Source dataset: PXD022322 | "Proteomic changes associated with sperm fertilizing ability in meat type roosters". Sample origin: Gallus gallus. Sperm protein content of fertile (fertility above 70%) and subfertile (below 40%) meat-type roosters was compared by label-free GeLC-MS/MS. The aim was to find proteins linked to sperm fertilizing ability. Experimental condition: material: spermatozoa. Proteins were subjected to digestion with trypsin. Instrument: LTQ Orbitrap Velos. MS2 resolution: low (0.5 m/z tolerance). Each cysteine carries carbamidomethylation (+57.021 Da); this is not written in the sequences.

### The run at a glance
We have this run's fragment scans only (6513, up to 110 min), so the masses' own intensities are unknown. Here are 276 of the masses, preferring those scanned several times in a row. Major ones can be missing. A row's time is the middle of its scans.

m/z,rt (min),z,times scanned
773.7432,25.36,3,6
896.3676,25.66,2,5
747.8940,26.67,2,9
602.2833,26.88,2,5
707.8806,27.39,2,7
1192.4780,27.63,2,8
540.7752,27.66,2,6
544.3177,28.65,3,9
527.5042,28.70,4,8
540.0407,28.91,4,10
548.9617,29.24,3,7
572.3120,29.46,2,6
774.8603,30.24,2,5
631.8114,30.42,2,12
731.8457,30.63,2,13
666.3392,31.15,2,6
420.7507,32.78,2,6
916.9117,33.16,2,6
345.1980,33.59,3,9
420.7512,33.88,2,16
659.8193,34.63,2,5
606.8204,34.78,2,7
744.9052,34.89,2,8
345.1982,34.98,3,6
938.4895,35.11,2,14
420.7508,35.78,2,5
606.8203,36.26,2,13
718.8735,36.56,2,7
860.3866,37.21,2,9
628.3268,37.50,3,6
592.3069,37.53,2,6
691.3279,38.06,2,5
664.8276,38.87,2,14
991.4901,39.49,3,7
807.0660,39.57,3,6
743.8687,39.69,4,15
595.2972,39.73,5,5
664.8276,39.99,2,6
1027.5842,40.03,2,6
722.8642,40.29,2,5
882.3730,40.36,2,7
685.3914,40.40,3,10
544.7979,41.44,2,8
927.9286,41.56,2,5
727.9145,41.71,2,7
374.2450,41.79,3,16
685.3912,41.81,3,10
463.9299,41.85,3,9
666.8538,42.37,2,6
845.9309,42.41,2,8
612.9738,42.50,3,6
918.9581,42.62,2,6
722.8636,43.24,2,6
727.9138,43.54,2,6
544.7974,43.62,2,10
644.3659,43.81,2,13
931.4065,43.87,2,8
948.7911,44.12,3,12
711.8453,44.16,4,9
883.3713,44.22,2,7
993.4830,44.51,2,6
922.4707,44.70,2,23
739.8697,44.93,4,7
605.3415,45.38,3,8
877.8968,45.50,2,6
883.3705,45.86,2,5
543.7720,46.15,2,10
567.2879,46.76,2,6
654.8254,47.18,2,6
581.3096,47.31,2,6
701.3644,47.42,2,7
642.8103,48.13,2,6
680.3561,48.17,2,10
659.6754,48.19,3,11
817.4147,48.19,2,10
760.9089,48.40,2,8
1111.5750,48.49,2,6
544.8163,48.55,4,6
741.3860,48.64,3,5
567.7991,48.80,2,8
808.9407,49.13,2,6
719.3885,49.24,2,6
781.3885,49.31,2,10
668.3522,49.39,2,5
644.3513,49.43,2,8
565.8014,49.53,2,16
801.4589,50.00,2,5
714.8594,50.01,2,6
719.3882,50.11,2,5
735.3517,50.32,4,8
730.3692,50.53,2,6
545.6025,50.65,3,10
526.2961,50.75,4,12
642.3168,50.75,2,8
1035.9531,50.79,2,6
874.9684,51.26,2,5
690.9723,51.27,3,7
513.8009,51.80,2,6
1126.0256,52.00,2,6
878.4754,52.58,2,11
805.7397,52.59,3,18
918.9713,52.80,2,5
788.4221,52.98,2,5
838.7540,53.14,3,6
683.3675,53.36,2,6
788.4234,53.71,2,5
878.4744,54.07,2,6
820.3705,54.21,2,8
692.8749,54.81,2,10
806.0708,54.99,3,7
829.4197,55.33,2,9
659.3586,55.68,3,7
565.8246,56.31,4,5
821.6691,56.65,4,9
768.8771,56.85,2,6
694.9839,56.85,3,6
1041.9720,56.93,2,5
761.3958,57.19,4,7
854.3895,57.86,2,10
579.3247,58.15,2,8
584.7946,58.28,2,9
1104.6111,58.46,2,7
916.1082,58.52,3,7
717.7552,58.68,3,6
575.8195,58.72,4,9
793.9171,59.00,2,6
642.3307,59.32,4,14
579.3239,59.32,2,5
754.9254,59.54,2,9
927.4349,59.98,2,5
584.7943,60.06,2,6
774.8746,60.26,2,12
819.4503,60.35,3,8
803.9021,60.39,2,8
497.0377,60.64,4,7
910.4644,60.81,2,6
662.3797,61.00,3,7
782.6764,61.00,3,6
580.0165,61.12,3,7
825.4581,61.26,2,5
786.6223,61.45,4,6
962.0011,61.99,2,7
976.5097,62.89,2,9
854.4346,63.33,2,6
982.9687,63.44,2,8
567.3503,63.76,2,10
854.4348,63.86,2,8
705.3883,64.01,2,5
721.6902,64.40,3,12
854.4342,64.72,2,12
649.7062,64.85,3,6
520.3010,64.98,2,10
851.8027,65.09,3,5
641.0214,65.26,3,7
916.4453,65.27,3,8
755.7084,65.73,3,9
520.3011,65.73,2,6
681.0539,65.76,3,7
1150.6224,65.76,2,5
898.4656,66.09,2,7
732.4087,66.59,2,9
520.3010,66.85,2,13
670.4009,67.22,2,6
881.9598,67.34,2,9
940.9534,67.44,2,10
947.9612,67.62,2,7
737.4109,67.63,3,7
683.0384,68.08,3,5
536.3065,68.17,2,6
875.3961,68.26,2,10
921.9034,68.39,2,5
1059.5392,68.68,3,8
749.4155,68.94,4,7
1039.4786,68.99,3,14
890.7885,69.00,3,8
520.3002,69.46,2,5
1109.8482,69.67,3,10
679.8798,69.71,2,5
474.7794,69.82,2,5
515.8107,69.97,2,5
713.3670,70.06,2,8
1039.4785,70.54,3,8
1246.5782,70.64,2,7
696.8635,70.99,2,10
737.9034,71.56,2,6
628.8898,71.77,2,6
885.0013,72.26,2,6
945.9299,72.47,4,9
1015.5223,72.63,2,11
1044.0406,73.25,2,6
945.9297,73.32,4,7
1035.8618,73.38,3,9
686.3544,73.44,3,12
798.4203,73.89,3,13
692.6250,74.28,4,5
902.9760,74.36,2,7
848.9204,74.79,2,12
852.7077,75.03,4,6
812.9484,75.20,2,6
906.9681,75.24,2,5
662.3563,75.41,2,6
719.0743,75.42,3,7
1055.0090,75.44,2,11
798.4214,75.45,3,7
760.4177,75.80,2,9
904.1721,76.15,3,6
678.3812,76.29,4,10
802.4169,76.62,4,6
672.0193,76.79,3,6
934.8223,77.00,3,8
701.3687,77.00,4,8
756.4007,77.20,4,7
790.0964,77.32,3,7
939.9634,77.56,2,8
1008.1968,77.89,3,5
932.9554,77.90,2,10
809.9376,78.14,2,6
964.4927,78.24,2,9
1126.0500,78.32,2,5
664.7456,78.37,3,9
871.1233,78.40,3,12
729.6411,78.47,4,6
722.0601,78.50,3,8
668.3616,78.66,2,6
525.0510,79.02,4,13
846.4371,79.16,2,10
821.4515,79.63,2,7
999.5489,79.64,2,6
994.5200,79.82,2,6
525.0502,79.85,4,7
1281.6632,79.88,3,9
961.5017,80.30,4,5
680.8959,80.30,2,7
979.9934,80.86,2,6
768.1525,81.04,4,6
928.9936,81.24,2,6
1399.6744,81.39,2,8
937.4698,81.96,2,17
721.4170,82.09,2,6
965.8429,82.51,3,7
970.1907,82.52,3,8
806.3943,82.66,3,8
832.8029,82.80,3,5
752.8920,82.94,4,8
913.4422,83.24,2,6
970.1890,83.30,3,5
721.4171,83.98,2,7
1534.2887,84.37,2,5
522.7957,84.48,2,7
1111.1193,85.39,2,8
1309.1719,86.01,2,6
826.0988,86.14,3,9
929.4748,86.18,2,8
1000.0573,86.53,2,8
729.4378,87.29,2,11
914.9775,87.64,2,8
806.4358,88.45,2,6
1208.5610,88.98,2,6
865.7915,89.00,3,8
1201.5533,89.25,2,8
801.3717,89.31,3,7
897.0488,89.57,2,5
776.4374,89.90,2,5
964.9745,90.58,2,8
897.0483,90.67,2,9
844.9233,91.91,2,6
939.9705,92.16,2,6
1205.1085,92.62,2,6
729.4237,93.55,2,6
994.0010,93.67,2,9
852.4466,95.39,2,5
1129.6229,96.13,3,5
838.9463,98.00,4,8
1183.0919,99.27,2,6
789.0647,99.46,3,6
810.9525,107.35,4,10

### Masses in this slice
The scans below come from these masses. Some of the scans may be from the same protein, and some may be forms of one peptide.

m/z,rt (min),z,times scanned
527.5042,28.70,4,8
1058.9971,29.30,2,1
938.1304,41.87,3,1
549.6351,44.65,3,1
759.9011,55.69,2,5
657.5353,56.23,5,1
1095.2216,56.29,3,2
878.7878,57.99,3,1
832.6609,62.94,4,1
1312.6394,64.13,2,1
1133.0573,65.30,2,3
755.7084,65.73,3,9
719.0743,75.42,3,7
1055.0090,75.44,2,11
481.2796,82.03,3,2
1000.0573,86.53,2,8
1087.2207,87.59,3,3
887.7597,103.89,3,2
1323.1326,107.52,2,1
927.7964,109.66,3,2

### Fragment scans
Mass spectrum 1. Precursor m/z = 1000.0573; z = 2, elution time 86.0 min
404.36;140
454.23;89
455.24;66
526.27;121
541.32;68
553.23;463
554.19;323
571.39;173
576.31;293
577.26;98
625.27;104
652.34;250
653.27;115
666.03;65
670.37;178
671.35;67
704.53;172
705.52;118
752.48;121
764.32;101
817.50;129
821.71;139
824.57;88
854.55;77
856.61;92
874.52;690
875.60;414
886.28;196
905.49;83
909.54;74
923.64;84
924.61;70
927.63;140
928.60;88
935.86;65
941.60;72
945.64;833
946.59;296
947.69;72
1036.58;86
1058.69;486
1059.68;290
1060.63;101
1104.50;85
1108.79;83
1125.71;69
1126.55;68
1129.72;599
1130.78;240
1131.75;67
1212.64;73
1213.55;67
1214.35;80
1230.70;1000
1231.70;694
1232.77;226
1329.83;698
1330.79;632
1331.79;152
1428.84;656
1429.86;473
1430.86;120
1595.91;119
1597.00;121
ID: EVENVVVTALAGLKGDLSGK
Probability: 99%
Not ruled out: n/a
From: Creatine kinase S-type, mitochondrial (CKMT2, P11009)
Assigned peaks: y13 = 1230.70, y10 = 945.64, y14 = 1329.83, y13 isotope = 1231.70, y9 = 874.52, y15 = 1428.84, y14 isotope = 1330.79, y12 = 1129.72, y11 = 1058.69, y15 isotope = 1429.86, b5-18 = 553.23, y9 isotope = 875.60, y10 isotope = 946.59, y6 = 576.31, y11 isotope = 1059.68, b6-18 = 652.34, y12 isotope = 1130.78, y18^2 = 886.28, b6 = 670.37, b5 = 571.39, y7 = 704.53, y4 = 404.36, y17^2 = 821.71, y8 = 817.50, b16 isotope = 1597.00, b7-17 = 752.48, b16 = 1595.91, y6 isotope = 577.26, y9-18 = 856.61, b4-18 = 454.23, b10-18 = 1036.58, b9-18 = 923.64, y13-18 = 1212.64, b9 = 941.60, b11 = 1125.71, y13-18 isotope = 1213.55, b6 isotope = 671.35, y19^2 = 935.86

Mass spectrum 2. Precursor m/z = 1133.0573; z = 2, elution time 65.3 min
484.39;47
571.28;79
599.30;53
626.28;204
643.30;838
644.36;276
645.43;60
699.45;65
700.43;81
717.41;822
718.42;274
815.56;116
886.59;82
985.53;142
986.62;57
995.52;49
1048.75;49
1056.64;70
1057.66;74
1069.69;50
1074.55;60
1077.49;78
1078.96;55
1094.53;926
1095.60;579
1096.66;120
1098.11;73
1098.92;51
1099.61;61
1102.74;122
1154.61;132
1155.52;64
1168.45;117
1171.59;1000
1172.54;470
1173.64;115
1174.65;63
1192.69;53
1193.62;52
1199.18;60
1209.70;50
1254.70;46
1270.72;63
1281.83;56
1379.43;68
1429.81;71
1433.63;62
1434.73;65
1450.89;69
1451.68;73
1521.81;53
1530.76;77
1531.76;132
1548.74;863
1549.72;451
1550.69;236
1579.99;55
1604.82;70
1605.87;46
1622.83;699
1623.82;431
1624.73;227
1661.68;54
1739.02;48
ID: RGTGGVDTAAVADVYDISNLDR
Probability: 99%
Not ruled out: n/a
From: Creatine kinase S-type, mitochondrial (CKMT2, P11009)
Assigned peaks: b13 = 1171.59, y9 = 1094.53, b16 = 1548.74, b7 = 643.30, y6 = 717.41, y15 = 1622.83, y9 isotope = 1095.60, b13 isotope = 1172.54, b16 isotope = 1549.72, y15 isotope = 1623.82, b7 isotope = 644.36, y6 isotope = 718.42, b7-17 = 626.28, b11 = 985.53, b13-17 = 1154.61, b16-17 = 1531.76, b9 = 815.56, b10 = 886.59, y6-17 = 700.43, y9-17 = 1077.49, b16-18 = 1530.76, y15-18 = 1604.82, b12 = 1056.64, y6-18 = 699.45, b13-17 isotope = 1155.52, b14 = 1270.72, b11 isotope = 986.62, y14 = 1521.81, y10 = 1209.70, y8 = 995.52

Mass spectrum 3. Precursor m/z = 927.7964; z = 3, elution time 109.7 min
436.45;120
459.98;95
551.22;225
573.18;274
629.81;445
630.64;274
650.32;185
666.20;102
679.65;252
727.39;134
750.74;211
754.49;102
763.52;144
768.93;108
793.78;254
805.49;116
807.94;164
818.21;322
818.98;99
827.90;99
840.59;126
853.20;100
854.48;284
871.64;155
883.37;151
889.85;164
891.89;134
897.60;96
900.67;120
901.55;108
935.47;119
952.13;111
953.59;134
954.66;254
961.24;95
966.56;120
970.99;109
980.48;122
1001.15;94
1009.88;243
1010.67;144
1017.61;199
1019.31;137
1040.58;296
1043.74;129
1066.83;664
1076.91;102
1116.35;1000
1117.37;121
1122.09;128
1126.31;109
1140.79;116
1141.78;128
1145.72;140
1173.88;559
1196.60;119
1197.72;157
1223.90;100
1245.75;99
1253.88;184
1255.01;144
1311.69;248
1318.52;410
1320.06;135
ID: M[Oxidation]GRSEVELVQIVIDGVNYLVDCEK
Probability: 99%
Not ruled out: n/a
From: Creatine kinase S-type, mitochondrial (CKMT2, P11009)
Assigned peaks: b20^2 = 1116.35, b19^2 = 1066.83, b21^2 = 1173.88, b11^2 = 629.81, b23^2 = 1318.52, y8 = 1040.58, b14^2 = 793.78, b12^2 = 679.65, y11 = 1311.69, y4 = 551.22, b9 = 1017.61, y5 = 650.32, b22^2 = 1253.88, b16^2 = 871.64, y15^2 = 883.37, y6 = 763.52, b10 = 1145.72, y10 = 1196.60, b7 = 805.49, b8^2 = 459.98

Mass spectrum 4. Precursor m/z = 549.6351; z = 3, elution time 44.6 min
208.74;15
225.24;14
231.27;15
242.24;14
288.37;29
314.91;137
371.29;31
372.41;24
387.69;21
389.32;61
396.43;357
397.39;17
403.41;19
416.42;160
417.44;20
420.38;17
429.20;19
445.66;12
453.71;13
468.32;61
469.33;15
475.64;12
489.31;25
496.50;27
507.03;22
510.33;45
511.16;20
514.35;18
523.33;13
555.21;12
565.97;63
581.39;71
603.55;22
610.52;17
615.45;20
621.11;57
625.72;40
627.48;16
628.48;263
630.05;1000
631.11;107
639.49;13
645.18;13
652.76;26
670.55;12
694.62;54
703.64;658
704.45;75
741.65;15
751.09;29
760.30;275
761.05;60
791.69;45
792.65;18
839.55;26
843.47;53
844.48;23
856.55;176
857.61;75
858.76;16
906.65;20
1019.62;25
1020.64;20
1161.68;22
ID: KLFPPSADYPDLRK
Probability: 99%
Not ruled out: n/a
From: Creatine kinase S-type, mitochondrial (CKMT2, P11009)
Assigned peaks: y11^2 = 630.05, y12^2 = 703.64, y6^2 = 396.43, y13^2 = 760.30, y5 = 628.48, b8 = 856.55, y3 = 416.42, y5^2 = 314.91, b8 isotope = 857.61, y10^2 = 581.39, b3 = 389.32, b4-18 = 468.32, b9^2 = 510.33, b8-17 = 839.55, y8^2 = 489.31, b9 = 1019.62, y10 = 1161.68, y3 isotope = 417.44, y7 = 906.65, b9 isotope = 1020.64, b4-18 isotope = 469.33

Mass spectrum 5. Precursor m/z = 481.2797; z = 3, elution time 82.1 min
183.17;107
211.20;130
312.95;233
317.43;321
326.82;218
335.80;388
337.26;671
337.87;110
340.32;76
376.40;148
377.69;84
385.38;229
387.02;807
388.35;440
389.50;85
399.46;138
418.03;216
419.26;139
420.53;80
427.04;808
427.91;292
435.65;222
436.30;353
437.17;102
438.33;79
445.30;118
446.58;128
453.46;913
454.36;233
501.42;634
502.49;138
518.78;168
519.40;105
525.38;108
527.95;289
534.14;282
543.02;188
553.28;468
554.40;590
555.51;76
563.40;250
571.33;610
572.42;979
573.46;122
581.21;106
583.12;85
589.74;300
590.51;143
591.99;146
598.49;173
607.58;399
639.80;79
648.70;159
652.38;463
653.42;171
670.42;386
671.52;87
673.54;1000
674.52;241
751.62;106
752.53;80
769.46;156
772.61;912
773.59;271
Relative to scan 1, this peptide measures about 557.28 Da lighter. Recurring here: that scan's b5 and b6. Shifted by that mass: that scan's y9 to 317.43 (y3 here), y10 to 388.35 (y4 here), y11 to 501.42 (y5 here), y12 to 572.42 (y6 here), y13 to 673.54 (y7 here).
ID: EVENVVVTALAGLK
Probability: 99%
Not ruled out: n/a
From: Creatine kinase S-type, mitochondrial (CKMT2, P11009)
Assigned peaks: y7 = 673.54, y6 = 572.42, y8 = 772.61, b8-18^2 = 427.04, y8^2 = 387.02, y7^2 = 337.26, y5 = 501.42, b5 = 571.33, y6-18 or b11-18^2 = 554.40, b6-18 = 652.38, y4 = 388.35, y12^2 = 607.58, b6 = 670.42, y3 = 317.43, b10^2 = 527.95, y8 isotope = 773.59, b11^2 = 563.40, y7 isotope = 674.52, b7^2 = 385.38, y11^2 = 543.02, b13^2 or y13-17^2 = 648.70, b7 = 769.46, b12^2 = 591.99, y5 isotope = 502.49, b2-18 = 211.20, y6 isotope = 573.46, b6 isotope = 671.52, y4 isotope = 389.50, b3-18 = 340.32

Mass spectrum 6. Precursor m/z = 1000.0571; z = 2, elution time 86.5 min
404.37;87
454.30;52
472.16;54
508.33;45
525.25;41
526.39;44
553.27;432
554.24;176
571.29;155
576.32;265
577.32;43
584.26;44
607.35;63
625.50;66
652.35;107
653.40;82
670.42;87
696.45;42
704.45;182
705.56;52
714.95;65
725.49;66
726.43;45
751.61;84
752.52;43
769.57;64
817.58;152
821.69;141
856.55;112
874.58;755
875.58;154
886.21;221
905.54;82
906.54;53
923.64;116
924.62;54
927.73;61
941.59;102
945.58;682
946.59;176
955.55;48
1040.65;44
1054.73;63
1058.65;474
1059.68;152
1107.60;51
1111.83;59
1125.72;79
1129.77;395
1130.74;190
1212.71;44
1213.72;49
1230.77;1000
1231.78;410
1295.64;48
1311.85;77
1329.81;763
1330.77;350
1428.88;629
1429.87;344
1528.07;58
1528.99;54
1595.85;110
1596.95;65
Same precursor as scan 1. Recurring here: that scan's y10, y11, y12, y13, y14, y15, y17^2 and y18^2.
ID: EVENVVVTALAGLKGDLSGK
Probability: 99%
Not ruled out: n/a
From: Creatine kinase S-type, mitochondrial (CKMT2, P11009)
Assigned peaks: y13 = 1230.77, y14 = 1329.81, y9 = 874.58, y10 = 945.58, y15 = 1428.88, y11 = 1058.65, b5-18 = 553.27, y13 isotope = 1231.78, y12 = 1129.77, y14 isotope = 1330.77, y15 isotope = 1429.87, y6 = 576.32, y18^2 = 886.21, y12 isotope = 1130.74, y7 = 704.45, y10 isotope = 946.59, b5 = 571.29, y9 isotope = 875.58, y11 isotope = 1059.68, y8 = 817.58, y17^2 = 821.69, b9-18 = 923.64, y9-18 = 856.55, b16 = 1595.85, b6-18 = 652.35, b9 = 941.59, y4 = 404.37, b6 = 670.42, b11 = 1125.72, y14-18 = 1311.85, y15^2 = 714.95, b16 isotope = 1596.95, b7 = 769.57, b10 = 1054.73, y12-18 = 1111.83, y16 = 1528.07, y16 isotope = 1528.99, b4 = 472.16, b4-18 = 454.30, y7 isotope = 705.56, b11-18 = 1107.60, y13-17 = 1213.72, b13 = 1295.64, y13-18 = 1212.71, y11-18 = 1040.65, y6 isotope = 577.32

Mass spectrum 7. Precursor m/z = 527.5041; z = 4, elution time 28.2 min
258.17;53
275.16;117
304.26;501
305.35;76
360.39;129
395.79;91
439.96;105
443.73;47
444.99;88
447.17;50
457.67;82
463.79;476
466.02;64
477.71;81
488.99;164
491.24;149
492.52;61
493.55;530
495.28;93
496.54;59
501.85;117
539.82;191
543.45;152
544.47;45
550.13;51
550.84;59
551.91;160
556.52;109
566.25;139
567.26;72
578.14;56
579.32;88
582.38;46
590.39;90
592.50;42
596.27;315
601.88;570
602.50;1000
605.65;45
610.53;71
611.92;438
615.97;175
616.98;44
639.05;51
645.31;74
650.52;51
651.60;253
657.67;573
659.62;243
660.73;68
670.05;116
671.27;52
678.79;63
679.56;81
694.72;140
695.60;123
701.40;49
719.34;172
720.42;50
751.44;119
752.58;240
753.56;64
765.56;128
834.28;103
ID: HHTDLDASKITHGQFDER
Probability: 99%
Not ruled out: n/a
From: Creatine kinase S-type, mitochondrial (CKMT2, P11009)
Assigned peaks: y17^3 = 657.67, y2 = 304.26, y12^3 = 463.79, y16^3 = 611.92, y11^2 = 659.62, y13^2 = 752.58, y10^2 = 615.97, b6 = 719.34, y9^2 = 551.91, b4 = 491.24, y4 = 566.25, b6^2 = 360.39, y6 = 751.44, b2 = 275.16, b12-18^2 = 670.05, b7^2 = 395.79, y7^2 = 444.99, b11^2 = 610.53, b6 isotope = 720.42, b6-18 = 701.40

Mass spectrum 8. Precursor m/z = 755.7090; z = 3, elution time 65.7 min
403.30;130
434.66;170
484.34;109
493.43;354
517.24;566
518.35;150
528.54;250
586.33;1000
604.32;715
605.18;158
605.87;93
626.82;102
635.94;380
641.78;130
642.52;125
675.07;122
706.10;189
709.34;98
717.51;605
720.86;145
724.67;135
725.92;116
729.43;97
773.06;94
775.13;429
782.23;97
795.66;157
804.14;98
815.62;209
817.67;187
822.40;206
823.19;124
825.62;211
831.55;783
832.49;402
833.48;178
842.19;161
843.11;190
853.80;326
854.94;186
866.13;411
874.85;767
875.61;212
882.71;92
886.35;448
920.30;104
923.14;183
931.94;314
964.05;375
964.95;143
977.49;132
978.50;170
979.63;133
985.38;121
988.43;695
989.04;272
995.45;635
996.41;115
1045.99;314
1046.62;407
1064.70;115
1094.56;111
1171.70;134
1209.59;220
The same neutral mass as scan 2, at another charge and at about the same time. The peaks in common include that scan's b10, b11, b13, y8, y9 and y10.
ID: RGTGGVDTAAVADVYDISNLDR
Probability: 99%
Not ruled out: n/a
From: Creatine kinase S-type, mitochondrial (CKMT2, P11009)
Assigned peaks: b13^2 = 586.33, b17^2 = 831.55, b18^2 = 874.85, y5 = 604.32, b20^2 = 988.43, y8 = 995.45, y6 or b15^2 = 717.51, y4 = 517.24, b10 = 886.35, b16^2 = 775.13, b18-18^2 = 866.13, b14^2 = 635.94, b11^2 = 493.43, b19^2 = 931.94, b21^2 = 1045.99, y10 = 1209.59, b19-18^2 = 923.14, y8-17 = 978.50, y5 isotope = 605.18, y4 isotope = 518.35, b13 = 1171.70, y8-17 isotope = 979.63, y8-18 = 977.49, y3 = 403.30, b11 = 985.38, y13^2 = 725.92, y8 isotope = 996.41, y9 = 1094.56

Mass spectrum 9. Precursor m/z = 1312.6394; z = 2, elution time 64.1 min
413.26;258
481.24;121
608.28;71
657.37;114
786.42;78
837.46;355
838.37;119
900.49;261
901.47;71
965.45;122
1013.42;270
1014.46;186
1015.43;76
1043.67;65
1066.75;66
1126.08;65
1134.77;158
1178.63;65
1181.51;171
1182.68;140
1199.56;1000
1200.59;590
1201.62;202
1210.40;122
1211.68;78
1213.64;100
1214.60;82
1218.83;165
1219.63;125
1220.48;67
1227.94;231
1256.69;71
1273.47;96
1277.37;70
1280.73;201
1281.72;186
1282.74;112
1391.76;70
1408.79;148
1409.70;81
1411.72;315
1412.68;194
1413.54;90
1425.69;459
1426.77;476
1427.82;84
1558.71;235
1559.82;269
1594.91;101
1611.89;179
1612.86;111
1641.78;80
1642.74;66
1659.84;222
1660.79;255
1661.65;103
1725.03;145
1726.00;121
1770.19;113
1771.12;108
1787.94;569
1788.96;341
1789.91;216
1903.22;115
ID: GIWHNNDKTFLVWINEEDHTR
Probability: 99%
Not ruled out: n/a
From: Creatine kinase S-type, mitochondrial (CKMT2, P11009)
Assigned peaks: y9 = 1199.56, y9 isotope = 1200.59, y14 = 1787.94, b12 isotope = 1426.77, b12 = 1425.69, b7 = 837.46, y14 isotope = 1788.96, y11 = 1411.72, y8 = 1013.42, y12 isotope = 1559.82, y7 = 900.49, y3 = 413.26, y13 isotope = 1660.79, y12 = 1558.71, y19^2 = 1227.94, y13 = 1659.84, y11 isotope = 1412.68, y8 isotope = 1014.46, b13 = 1611.89, y9-18 = 1181.51, y19-18^2 = 1218.83, y18^2 = 1134.77, b12-17 = 1408.79, b14 = 1725.03, y9-18 isotope = 1182.68, b8 = 965.45, b14 isotope = 1726.00, b7 isotope = 838.37, y5 = 657.37, b13 isotope = 1612.86, b13-17 = 1594.91, b10 = 1213.64, b10 isotope = 1214.60, b12-17 isotope = 1409.70, y13-18 = 1641.78, y6 = 786.42, b5 = 608.28, y7 isotope = 901.47

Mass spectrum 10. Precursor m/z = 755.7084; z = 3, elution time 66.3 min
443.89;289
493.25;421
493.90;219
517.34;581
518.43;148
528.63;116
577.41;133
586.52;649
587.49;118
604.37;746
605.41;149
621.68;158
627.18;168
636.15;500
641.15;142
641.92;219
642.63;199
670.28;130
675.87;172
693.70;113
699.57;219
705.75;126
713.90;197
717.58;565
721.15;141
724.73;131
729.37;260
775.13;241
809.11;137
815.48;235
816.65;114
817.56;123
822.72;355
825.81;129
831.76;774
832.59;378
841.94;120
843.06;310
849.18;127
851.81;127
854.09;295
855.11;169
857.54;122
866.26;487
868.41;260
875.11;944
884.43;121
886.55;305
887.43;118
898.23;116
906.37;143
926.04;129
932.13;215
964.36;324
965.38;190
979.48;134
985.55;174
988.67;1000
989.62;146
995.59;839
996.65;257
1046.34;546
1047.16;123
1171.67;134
The same precursor as scan 8. Shared peaks include scan 8's b17^2, b18^2, b19^2, b20^2, b21^2, y4, y5 and y8.
ID: RGTGGVDTAAVADVYDISNLDR
Probability: 99%
Not ruled out: n/a
From: Creatine kinase S-type, mitochondrial (CKMT2, P11009)
Assigned peaks: b20^2 = 988.67, b18^2 = 875.11, y8 = 995.59, b17^2 = 831.76, y5 = 604.37, b13^2 = 586.52, y4 = 517.34, y6 or b15^2 = 717.58, b21^2 = 1046.34, b14^2 = 636.15, b11^2 = 493.25, b10 = 886.55, b10^2 = 443.89, y8 isotope = 996.65, b16^2 = 775.13, b9 = 815.48, b19^2 = 932.13, b11 = 985.55, y5 isotope = 605.41, y4 isotope = 518.43, y11^2 = 641.15, b13 = 1171.67, b13-18^2 = 577.41, b10 isotope = 887.43, b9 isotope = 816.65

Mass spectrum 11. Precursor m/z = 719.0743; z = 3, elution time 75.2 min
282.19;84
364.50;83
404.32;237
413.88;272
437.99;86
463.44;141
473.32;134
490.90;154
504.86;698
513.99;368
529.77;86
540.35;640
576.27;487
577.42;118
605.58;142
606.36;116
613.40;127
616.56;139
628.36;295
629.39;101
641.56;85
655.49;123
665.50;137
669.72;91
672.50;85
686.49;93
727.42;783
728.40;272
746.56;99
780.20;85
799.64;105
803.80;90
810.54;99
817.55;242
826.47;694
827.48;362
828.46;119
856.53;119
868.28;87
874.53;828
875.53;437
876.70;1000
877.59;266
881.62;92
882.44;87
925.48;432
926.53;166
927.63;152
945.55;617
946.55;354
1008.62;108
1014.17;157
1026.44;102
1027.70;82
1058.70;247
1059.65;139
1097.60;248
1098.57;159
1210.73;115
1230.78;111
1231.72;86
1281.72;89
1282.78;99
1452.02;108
Relative to scan 1, this peptide measures about 156.10 Da heavier. Recurring here: that scan's y4, y6, y8, y9, y10, y11 and y13. Shifted by that mass: scan 1's b5 to 727.42 (b6 here), b6 to 826.47 (b7 here), b9 to 1097.60 (b10 here), b11 to 1281.72 (b12 here).
ID: REVENVVVTALAGLKGDLSGK
Probability: 99%
Not ruled out: n/a
From: Creatine kinase S-type, mitochondrial (CKMT2, P11009)
Assigned peaks: b17^2 = 876.70, y9 = 874.53, b6 = 727.42, b7 = 826.47, y10 = 945.55, y6 = 576.27, y9 isotope = 875.53, b8 = 925.48, b9^2 = 513.99, b7 isotope = 827.48, y10 isotope = 946.55, b5 = 628.36, b6 isotope = 728.40, b7^2 = 413.88, b10 = 1097.60, y11 = 1058.70, y8 = 817.55, y4 = 404.32, b8 isotope = 926.53, b10 isotope = 1098.57, b8^2 = 463.44, y11 isotope = 1059.65, y14^2 = 665.50, y10^2 = 473.32, y9-18 = 856.53, y6 isotope = 577.42, b11 = 1210.73, y13 = 1230.78, b9-18 = 1008.62, b9 = 1026.44, b5 isotope = 629.39, b12 = 1281.72, y11^2 = 529.77, y13 isotope = 1231.72, y9^2 or y14-18^3 = 437.99, b12^2 = 641.56, b6^2 = 364.50

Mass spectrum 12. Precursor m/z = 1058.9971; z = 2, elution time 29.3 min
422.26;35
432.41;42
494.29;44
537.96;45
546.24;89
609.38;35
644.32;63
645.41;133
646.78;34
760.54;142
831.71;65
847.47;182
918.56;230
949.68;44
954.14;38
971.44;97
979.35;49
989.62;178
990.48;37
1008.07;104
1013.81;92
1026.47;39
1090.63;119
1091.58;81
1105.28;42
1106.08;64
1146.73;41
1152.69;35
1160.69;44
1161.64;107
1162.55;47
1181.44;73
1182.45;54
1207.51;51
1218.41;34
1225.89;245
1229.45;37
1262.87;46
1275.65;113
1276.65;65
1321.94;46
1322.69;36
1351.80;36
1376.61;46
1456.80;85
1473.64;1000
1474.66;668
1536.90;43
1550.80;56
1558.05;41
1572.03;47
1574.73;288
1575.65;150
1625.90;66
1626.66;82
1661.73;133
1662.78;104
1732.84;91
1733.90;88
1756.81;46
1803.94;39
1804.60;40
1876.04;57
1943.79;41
ID: NQAAASTPTNATAASDVNAGER
Probability: 99%
Not ruled out: n/a
From: Glycogen synthase kinase-3 beta (GSK3A, A0A8V1A637)
Assigned peaks: y15 = 1473.64, y15 isotope = 1474.66, y16 = 1574.73, y9 = 918.56, y8 = 847.47, y10 = 989.62, y16 isotope = 1575.65, y7 = 760.54, y6 = 645.41, y17 = 1661.73, y11 = 1090.63, y13 = 1275.65, y12 = 1161.64, y17 isotope = 1662.78, y10-18 = 971.44, y18 = 1732.84, y5 = 546.24, y18 isotope = 1733.90, y15-17 = 1456.80, y11 isotope = 1091.58, y17^2 = 831.71, y13 isotope = 1276.65, b7 = 644.32, b17 = 1572.03, y12 isotope = 1162.55, b19 = 1756.81, y14 = 1376.61, y4 = 432.41, y19 = 1803.94, y10 isotope = 990.48

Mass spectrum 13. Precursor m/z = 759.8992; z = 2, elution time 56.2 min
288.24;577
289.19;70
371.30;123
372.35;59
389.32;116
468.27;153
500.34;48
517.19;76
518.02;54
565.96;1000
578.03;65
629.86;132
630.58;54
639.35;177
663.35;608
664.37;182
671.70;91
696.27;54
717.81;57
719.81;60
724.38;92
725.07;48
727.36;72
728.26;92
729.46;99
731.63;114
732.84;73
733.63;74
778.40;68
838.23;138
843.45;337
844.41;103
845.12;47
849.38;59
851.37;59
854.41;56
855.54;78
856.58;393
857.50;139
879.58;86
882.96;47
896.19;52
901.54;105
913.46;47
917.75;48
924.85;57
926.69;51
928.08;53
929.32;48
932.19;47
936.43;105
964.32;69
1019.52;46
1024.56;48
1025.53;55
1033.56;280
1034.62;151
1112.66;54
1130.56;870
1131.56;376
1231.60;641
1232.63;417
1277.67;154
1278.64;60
Compared with scan 4, this peptide measures about 128.10 Da lighter. Shared peaks include that scan's b3, b8 and b9. Moved by the same mass, divided by the ion's charge: scan 4's y3 to 288.24 (y2 here), y5 to 500.34 (y4 here), y7 to 778.40 (y6 here), y10 to 1033.56 (y9 here), y11^2 to 565.96 (y10^2 here).
ID: KLFPPSADYPDLR
Probability: 99%
Not ruled out: n/a
From: Creatine kinase S-type, mitochondrial (CKMT2, P11009)
Assigned peaks: y10^2 = 565.96, y10 = 1130.56, b11 = 1231.60, y5 = 663.35, y2 = 288.24, b11 isotope = 1232.63, b8 = 856.58, y10 isotope = 1131.56, y9 = 1033.56, y5 isotope = 664.37, y11^2 = 639.35, y11 = 1277.67, b4-18 = 468.27, y9 isotope = 1034.62, b8 isotope = 857.50, b3-18 = 371.30, b3 = 389.32, y8 = 936.43, b7-17 = 724.38, y6 = 778.40, y11 isotope = 1278.64, y7 = 849.38, y10-18 = 1112.66, y4 = 500.34, b9 = 1019.52

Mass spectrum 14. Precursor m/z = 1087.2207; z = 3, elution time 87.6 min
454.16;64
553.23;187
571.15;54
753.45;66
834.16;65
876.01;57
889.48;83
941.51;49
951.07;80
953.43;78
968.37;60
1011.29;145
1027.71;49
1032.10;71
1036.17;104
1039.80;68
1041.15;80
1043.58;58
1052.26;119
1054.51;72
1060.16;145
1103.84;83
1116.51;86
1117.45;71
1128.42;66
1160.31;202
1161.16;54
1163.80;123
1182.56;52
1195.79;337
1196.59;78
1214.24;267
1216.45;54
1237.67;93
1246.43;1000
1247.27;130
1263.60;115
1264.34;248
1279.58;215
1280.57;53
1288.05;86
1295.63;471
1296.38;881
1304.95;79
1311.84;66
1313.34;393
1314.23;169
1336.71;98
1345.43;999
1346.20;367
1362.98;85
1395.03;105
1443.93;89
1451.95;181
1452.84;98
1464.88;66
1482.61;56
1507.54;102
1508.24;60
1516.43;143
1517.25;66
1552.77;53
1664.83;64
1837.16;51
Relative to scan 1, this peptide measures about 1260.54 Da heavier. Recurring here: that scan's b5 and b9. Shifted by that mass, divided by the ion's charge: scan 1's y4 to 1664.83 (y14 here), y17^2 to 1451.95 (y27^2 here), y18^2 to 1516.43 (y28^2 here).
ID: EVENVVVTALAGLKGDLSGKYYSLTNM[Oxidation]SER
Probability: 99%
Not ruled out: n/a
From: Creatine kinase S-type, mitochondrial (CKMT2, P11009)
Assigned peaks: y23^2 = 1246.43, y25^2 = 1345.43, b13 or y24^2 = 1295.63, y22^2 = 1195.79, y10 = 1279.58, y21^2 = 1160.31, b5-18 = 553.23, y27^2 = 1451.95, y28^3 = 1011.29, y28^2 = 1516.43, y26^2 = 1395.03, y28-18^2 = 1507.54, y9 = 1116.51, b18-18^2 = 889.48, y20^2 = 1103.84, b25^2 = 1304.95, y8 = 953.43, b10 = 1054.51, y9 isotope = 1117.45, y18^2 = 1039.80, y6 = 753.45, y12 = 1464.88, b4-18 = 454.16, y14 = 1664.83, y27^3 = 968.37, b5 = 571.15, y10 isotope = 1280.57, b12 = 1182.56, b9 = 941.51

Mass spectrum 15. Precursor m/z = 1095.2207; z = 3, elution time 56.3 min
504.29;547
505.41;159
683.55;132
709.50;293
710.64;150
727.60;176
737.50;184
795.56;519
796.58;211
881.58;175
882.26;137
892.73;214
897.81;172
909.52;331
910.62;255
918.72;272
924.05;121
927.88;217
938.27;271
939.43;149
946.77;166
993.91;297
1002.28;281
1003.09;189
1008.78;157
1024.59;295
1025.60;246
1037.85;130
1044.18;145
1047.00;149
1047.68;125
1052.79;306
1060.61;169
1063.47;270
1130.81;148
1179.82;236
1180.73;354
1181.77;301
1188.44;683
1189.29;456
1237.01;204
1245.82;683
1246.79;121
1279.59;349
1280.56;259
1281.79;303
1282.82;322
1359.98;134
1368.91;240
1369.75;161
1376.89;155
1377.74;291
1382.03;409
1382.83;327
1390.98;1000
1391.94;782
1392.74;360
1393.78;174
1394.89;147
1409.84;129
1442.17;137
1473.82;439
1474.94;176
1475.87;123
ID: LRDKLTPNGYSLDQCIQTGVDNPGHPFIK
Probability: 90%
Not ruled out: n/a
From: Creatine kinase S-type, mitochondrial (CKMT2, P11009)
Assigned peaks: b25^2 = 1390.98, b21^2 = 1188.44, b11 = 1245.82, y4 = 504.29, y7 = 795.56, b13 = 1473.82, y11 = 1180.73, y23^2 = 1279.59, y8 = 909.52, b18^2 = 1052.79, y12 = 1281.79, y11 isotope = 1181.77, y9 = 1024.59, b6-18 or y19^3 = 709.50, b17^2 = 1002.28, b16^2 = 938.27, y19^2 = 1063.47, y7 isotope = 796.58, b13^2 = 737.50, b13 isotope = 1474.94, b6 = 727.60, b15^2 = 881.58, y4 isotope = 505.41, b20^2 = 1130.81, y13 = 1409.84, b11 isotope = 1246.79

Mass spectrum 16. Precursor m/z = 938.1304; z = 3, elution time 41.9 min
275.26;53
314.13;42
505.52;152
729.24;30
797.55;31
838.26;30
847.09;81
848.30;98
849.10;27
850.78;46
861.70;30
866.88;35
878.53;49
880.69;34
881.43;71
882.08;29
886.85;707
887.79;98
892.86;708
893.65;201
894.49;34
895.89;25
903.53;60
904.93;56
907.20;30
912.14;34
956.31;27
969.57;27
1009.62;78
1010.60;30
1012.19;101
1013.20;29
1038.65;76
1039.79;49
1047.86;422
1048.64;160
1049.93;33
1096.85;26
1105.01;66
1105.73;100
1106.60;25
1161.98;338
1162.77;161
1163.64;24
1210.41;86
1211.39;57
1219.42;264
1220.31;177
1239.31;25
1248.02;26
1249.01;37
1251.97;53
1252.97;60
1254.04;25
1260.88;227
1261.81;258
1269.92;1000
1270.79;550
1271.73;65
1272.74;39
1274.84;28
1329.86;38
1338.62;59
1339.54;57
Compared with scan 7, the neutral mass is about 705.38 Da heavier. Shared peaks include scan 7's b2. Shifted by that mass, divided by the ion's charge: scan 7's y2 to 1009.62 (y8 here), y7^2 to 797.55 (y13^2 here), y11^2 to 1012.19 (y17^2 here), y13^2 to 1105.01 (y19^2 here), y16^3 to 847.09 (y22^3 here).
ID: HHTDLDASKITHGQFDERYVLSSR
Probability: 99%
Not ruled out: n/a
From: Creatine kinase S-type, mitochondrial (CKMT2, P11009)
Assigned peaks: y22^2 = 1269.92, y23^3 = 892.86, y18^2 = 1047.86, y20^2 = 1161.98, y21^2 = 1219.42, y22-18^2 = 1260.88, y8^2 = 505.52, y17^2 = 1012.19, y14^2 = 848.30, y21-18^2 = 1210.41, y22^3 = 847.09, y8 = 1009.62, y19^2 = 1105.01, b2 = 275.26, y7 = 880.69, y13^2 = 797.55, y8 isotope = 1010.60

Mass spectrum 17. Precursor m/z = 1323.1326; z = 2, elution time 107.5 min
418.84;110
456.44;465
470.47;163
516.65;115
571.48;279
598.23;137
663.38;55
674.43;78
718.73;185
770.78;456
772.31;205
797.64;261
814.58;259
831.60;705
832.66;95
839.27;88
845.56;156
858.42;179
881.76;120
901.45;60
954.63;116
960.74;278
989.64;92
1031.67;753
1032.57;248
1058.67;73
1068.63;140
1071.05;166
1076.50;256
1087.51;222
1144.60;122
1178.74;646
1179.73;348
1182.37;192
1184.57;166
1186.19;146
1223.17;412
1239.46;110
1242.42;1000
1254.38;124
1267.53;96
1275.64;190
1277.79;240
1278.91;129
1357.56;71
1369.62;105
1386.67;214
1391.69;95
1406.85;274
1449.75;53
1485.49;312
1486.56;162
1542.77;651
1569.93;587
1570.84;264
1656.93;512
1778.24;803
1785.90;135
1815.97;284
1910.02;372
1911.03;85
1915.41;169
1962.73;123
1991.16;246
ID: TVGMVAGDEESYEVFAEIFDPVIK
Probability: 99%
Not ruled out: n/a
From: Creatine kinase S-type, mitochondrial (CKMT2, P11009)
Assigned peaks: y9 = 1031.67, y7 = 831.60, y10 = 1178.74, y13 = 1569.93, y14 = 1656.93, y4 = 456.44, y22^2 = 1223.17, b18-18 = 1910.02, y10 isotope = 1179.73, y5 = 571.48, y8 = 960.74, y12 = 1406.85, y13 isotope = 1570.84, y7-17 = 814.58, b11 = 1076.50, y9 isotope = 1032.57, y11 = 1277.79, b5-18 = 470.47, y15 = 1785.90, y11 isotope = 1278.91, b12 = 1239.46, y7 isotope = 832.66, b10 = 989.64, b18-18 isotope = 1911.03, b11-18 = 1058.67, b14-18 = 1449.75

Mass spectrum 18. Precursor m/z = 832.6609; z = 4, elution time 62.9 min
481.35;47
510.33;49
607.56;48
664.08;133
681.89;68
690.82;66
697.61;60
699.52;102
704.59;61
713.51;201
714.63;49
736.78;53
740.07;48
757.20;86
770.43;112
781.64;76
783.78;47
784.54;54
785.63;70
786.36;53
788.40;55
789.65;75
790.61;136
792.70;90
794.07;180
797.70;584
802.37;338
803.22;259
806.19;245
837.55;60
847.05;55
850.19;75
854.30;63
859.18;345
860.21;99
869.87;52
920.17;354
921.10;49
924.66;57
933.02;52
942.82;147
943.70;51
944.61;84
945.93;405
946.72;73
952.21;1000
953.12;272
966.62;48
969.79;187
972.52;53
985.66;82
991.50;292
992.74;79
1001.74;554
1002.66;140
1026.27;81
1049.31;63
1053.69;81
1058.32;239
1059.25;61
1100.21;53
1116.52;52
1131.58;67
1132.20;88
ID: GIWHNNDKTFLVWINEEDHTRVISM[Oxidation]EK
Probability: 99%
Not ruled out: n/a
From: Creatine kinase S-type, mitochondrial (CKMT2, P11009)
Assigned peaks: y15^2 = 952.21, y16^2 = 1001.74, y23^3 = 945.93, b15^2 = 920.17, y14^2 = 859.18, y13^2 = 802.37, y24^3 = 991.50, y17^2 = 1058.32, b12^2 = 713.51, b11^2 = 664.08, y18^2 = 1131.58, b7 = 837.55, y9 = 1116.52, y4 = 510.33

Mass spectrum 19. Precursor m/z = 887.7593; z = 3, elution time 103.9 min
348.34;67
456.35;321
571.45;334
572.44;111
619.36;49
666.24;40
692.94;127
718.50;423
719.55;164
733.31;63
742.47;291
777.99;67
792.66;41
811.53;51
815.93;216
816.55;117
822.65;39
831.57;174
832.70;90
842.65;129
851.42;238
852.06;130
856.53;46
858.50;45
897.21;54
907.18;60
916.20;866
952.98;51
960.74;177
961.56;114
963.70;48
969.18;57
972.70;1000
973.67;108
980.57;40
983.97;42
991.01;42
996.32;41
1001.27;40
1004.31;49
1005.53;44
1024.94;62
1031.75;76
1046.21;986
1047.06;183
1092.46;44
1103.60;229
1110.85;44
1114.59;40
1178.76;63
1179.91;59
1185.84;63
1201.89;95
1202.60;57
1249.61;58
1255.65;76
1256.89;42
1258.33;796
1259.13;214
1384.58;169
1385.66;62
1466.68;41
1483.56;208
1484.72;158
Relative to scan 17, the neutral mass is about 16.01 Da heavier. The peaks in common include scan 17's y4, y5, y7, y8, y9 and y10. Shifted by that mass: that scan's b10 to 1005.53, b11 to 1092.46, b12 to 1255.65.
ID: TVGM[Oxidation]VAGDEESYEVFAEIFDPVIK
Probability: 99%
Not ruled out: n/a
From: Creatine kinase S-type, mitochondrial (CKMT2, P11009)
Assigned peaks: b18^2 = 972.70, b19^2 = 1046.21, b17^2 = 916.20, b23^2 = 1258.33, y6 = 718.50, y5 = 571.45, y4 = 456.35, b14^2 = 742.47, b16^2 = 851.42, b20^2 = 1103.60, b15^2 = 815.93, b14 = 1483.56, y8 = 960.74, y7 = 831.57, b13 = 1384.58, y6 isotope = 719.55, b14 isotope = 1484.72, b16-18^2 = 842.65, b13^2 = 692.94, y8 isotope = 961.56, y5 isotope = 572.44, b22^2 = 1201.89, y7 isotope = 832.70, b12 = 1255.65, y9 = 1031.75, y10 = 1178.76, b13 isotope = 1385.66, y10 isotope = 1179.91, y21^2 = 1202.60, b12-18^2 = 619.36, b9-18 = 858.50, b10 = 1005.53, b11 = 1092.46

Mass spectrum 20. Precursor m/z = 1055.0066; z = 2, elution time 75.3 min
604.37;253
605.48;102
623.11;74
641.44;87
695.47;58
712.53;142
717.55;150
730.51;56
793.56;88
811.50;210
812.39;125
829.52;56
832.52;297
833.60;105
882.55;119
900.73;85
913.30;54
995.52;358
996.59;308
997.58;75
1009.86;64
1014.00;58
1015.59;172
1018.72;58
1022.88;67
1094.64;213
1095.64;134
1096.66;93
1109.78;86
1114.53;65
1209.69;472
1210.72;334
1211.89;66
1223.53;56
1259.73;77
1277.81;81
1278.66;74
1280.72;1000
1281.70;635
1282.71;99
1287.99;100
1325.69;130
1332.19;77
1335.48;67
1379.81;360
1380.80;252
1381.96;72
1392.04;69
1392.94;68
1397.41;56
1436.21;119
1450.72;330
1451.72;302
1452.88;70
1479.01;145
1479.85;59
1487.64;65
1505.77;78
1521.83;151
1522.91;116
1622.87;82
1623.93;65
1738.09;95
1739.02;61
Against scan 2, the neutral mass is about 156.10 Da lighter. Recurring here: that scan's y6, y8, y9, y10, y14 and y15. Shifted by that mass: scan 2's b10 to 730.51 (b9 here), b11 to 829.52 (b10 here), b13 to 1015.59 (b12 here), b14 to 1114.53 (b13 here).
ID: GTGGVDTAAVADVYDISNLDR
Probability: 99%
Not ruled out: n/a
From: Creatine kinase S-type, mitochondrial (CKMT2, P11009)
Assigned peaks: y11 = 1280.72, y11 isotope = 1281.70, y10 = 1209.69, y12 = 1379.81, y8 = 995.52, y10 isotope = 1210.72, y13 = 1450.72, y13 isotope = 1451.72, y7 = 832.52, y5 = 604.37, y12 isotope = 1380.80, y9 = 1094.64, b10-18 = 811.50, b12 = 1015.59, y14 = 1521.83, y6 = 717.55, b9-18 = 712.53, y9 isotope = 1095.64, b10-18 isotope = 812.39, b11-18 = 882.55, y14 isotope = 1522.91, y7 isotope = 833.60, y5 isotope = 605.48, y16 = 1738.09, y15 = 1622.87, b14 = 1277.81, b16 = 1505.77, b14-18 = 1259.73, b14 isotope = 1278.66, b13 = 1114.53, y15 isotope = 1623.93, y16 isotope = 1739.02, b10 = 829.52, b9 = 730.51

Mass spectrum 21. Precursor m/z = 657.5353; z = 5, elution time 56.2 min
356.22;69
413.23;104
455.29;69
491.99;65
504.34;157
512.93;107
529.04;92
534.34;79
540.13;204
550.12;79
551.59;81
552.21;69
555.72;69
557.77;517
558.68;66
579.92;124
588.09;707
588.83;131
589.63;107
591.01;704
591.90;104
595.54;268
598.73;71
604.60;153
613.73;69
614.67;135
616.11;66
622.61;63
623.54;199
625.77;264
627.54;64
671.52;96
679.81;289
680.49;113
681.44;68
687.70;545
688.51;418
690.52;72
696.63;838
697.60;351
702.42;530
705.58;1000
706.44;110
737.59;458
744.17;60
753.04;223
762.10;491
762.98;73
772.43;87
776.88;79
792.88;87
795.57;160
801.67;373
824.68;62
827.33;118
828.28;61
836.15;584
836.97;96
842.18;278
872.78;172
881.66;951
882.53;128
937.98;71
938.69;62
The same neutral mass as scan 15, at another charge and at about the same time. Recurring here: scan 15's b13^2, b15^2, b16^2, y4 and y7.
ID: LRDKLTPNGYSLDQCIQTGVDNPGHPFIK
Probability: 99%
Not ruled out: n/a
From: Creatine kinase S-type, mitochondrial (CKMT2, P11009)
Assigned peaks: y13^2 = 705.58, b15^2 = 881.66, b15^3 = 588.09, y11^2 = 591.01, b18^3 = 702.42, y14^2 = 762.10, b13^2 = 737.59, b14^2 = 801.67, b12^2 = 679.81, y15^2 = 842.18, y7 = 795.57, y4 = 504.34, y16^3 = 604.60, b10^2 = 579.92, y9^2 = 512.93, b16^2 = 937.98, y8^2 = 455.29, b8 = 938.69

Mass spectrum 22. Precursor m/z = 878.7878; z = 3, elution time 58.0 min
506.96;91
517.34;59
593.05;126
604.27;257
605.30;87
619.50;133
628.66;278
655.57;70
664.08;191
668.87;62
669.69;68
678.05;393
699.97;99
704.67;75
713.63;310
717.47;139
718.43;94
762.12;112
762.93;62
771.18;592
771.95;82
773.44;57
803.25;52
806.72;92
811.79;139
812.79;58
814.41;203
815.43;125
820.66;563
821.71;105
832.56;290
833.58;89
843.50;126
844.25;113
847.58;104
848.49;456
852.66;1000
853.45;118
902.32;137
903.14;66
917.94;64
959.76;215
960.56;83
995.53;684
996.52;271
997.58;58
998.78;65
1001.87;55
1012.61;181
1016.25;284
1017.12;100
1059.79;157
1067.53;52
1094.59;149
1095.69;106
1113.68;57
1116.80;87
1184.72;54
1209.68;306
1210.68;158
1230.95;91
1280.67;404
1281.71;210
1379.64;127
Against scan 8, the neutral mass is about 369.24 Da heavier. The peaks in common include scan 8's y4, y5, y8, y9 and y10. Shifted by that mass, divided by the ion's charge: that scan's b11^2 to 678.05 (b14^2 here), b13^2 to 771.18 (b16^2 here), b14^2 to 820.66 (b17^2 here), b16^2 to 959.76 (b19^2 here), b17^2 to 1016.25 (b20^2 here).
ID: LQKRGTGGVDTAAVADVYDISNLDR
Probability: 99%
Not ruled out: n/a
From: Creatine kinase S-type, mitochondrial (CKMT2, P11009)
Assigned peaks: y8 = 995.53, b16^2 = 771.18, b17^2 = 820.66, y11 = 1280.67, b14^2 = 678.05, b15^2 = 713.63, y10 = 1209.68, y7 = 832.56, b20^2 = 1016.25, b13^2 = 628.66, y8 isotope = 996.52, y5 = 604.27, b19^2 = 959.76, y11 isotope = 1281.71, y7-18 = 814.41, b10 = 1012.61, y10 isotope = 1210.68, b21^2 = 1059.79, y9 = 1094.59, y6 = 717.47, b18^2 = 902.32, b13-18^2 = 619.50, y12 = 1379.64, b12^2 = 593.05, b24^2 = 1230.95, b10^2 = 506.96, y7 isotope = 833.58, b22^2 = 1116.80, y5 isotope = 605.30, b15-18^2 = 704.67, b14-18^2 = 668.87, y4 = 517.34, b11 = 1113.68, b12 = 1184.72

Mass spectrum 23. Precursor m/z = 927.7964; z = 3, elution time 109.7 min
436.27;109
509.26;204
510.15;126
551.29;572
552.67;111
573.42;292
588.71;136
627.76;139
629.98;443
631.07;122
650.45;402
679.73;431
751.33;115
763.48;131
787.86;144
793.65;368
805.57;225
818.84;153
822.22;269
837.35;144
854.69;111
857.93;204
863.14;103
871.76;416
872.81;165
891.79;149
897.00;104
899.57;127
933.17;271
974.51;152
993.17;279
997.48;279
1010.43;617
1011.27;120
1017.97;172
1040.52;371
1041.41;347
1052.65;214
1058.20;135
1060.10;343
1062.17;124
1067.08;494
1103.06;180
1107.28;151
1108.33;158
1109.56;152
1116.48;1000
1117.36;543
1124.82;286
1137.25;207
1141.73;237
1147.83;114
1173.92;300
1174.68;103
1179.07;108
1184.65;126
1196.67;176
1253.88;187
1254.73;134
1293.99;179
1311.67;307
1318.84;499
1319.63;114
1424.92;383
Same precursor as scan 3 and at about the same time. The peaks in common include that scan's b21^2, b22^2, y4, y5, y6, y8, y10 and y11.
ID: M[Oxidation]GRSEVELVQIVIDGVNYLVDCEK
Probability: 99%
Not ruled out: n/a
From: Creatine kinase S-type, mitochondrial (CKMT2, P11009)
Assigned peaks: b20^2 = 1116.48, b18^2 = 1010.43, y4 = 551.29, b11^2 = 629.98, b12^2 = 679.73, b16^2 = 871.76, y5 = 650.45, y12 = 1424.92, y8 = 1040.52, b14^2 = 793.65, y11 = 1311.67, b21^2 = 1173.92, b10^2 = 573.42, b15^2 = 822.22, b7 = 805.57, b9^2 = 509.26, b22^2 = 1253.88, y19^2 = 1103.06, y10 = 1196.67, b20-18^2 = 1107.28, y6 = 763.48, y3 = 436.27

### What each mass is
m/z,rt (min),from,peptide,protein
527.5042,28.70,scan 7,HHTDLDASKITHGQFDER,CKMT2
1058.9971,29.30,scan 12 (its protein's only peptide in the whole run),NQAAASTPTNATAASDVNAGER,GSK3A (rests on one peptide)
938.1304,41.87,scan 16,HHTDLDASKITHGQFDERYVLSSR,CKMT2
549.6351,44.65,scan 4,KLFPPSADYPDLRK,CKMT2
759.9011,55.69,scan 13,KLFPPSADYPDLR,CKMT2
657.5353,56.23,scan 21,LRDKLTPNGYSLDQCIQTGVDNPGHPFIK,CKMT2
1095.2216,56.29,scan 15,LRDKLTPNGYSLDQCIQTGVDNPGHPFIK,CKMT2
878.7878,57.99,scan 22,LQKRGTGGVDTAAVADVYDISNLDR,CKMT2
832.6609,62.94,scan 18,GIWHNNDKTFLVWINEEDHTRVISM[Oxidation]EK,CKMT2
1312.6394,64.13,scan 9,GIWHNNDKTFLVWINEEDHTR,CKMT2
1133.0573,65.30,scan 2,RGTGGVDTAAVADVYDISNLDR,CKMT2
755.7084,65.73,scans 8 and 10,RGTGGVDTAAVADVYDISNLDR,CKMT2
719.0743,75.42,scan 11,REVENVVVTALAGLKGDLSGK,CKMT2
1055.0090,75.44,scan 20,GTGGVDTAAVADVYDISNLDR,CKMT2
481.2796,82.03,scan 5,EVENVVVTALAGLK,CKMT2
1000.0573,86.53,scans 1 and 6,EVENVVVTALAGLKGDLSGK,CKMT2
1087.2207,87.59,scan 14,EVENVVVTALAGLKGDLSGKYYSLTNM[Oxidation]SER,CKMT2
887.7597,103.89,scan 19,TVGM[Oxidation]VAGDEESYEVFAEIFDPVIK,CKMT2
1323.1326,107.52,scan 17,TVGMVAGDEESYEVFAEIFDPVIK,CKMT2
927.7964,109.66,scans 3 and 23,M[Oxidation]GRSEVELVQIVIDGVNYLVDCEK,CKMT2

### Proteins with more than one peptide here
- Scans 1, 2, 3, 4, 5, 6, 7, 8, 9, 10, 11, 13, 14, 15, 16, 17, 18, 19, 20, 21, 22 and 23: 16 peptides of Creatine kinase S-type, mitochondrial (CKMT2, P11009). These scans cover residues 46-59, 76-128, 141-164, 186-216, 250-276 and 351-399 of its 419 residues.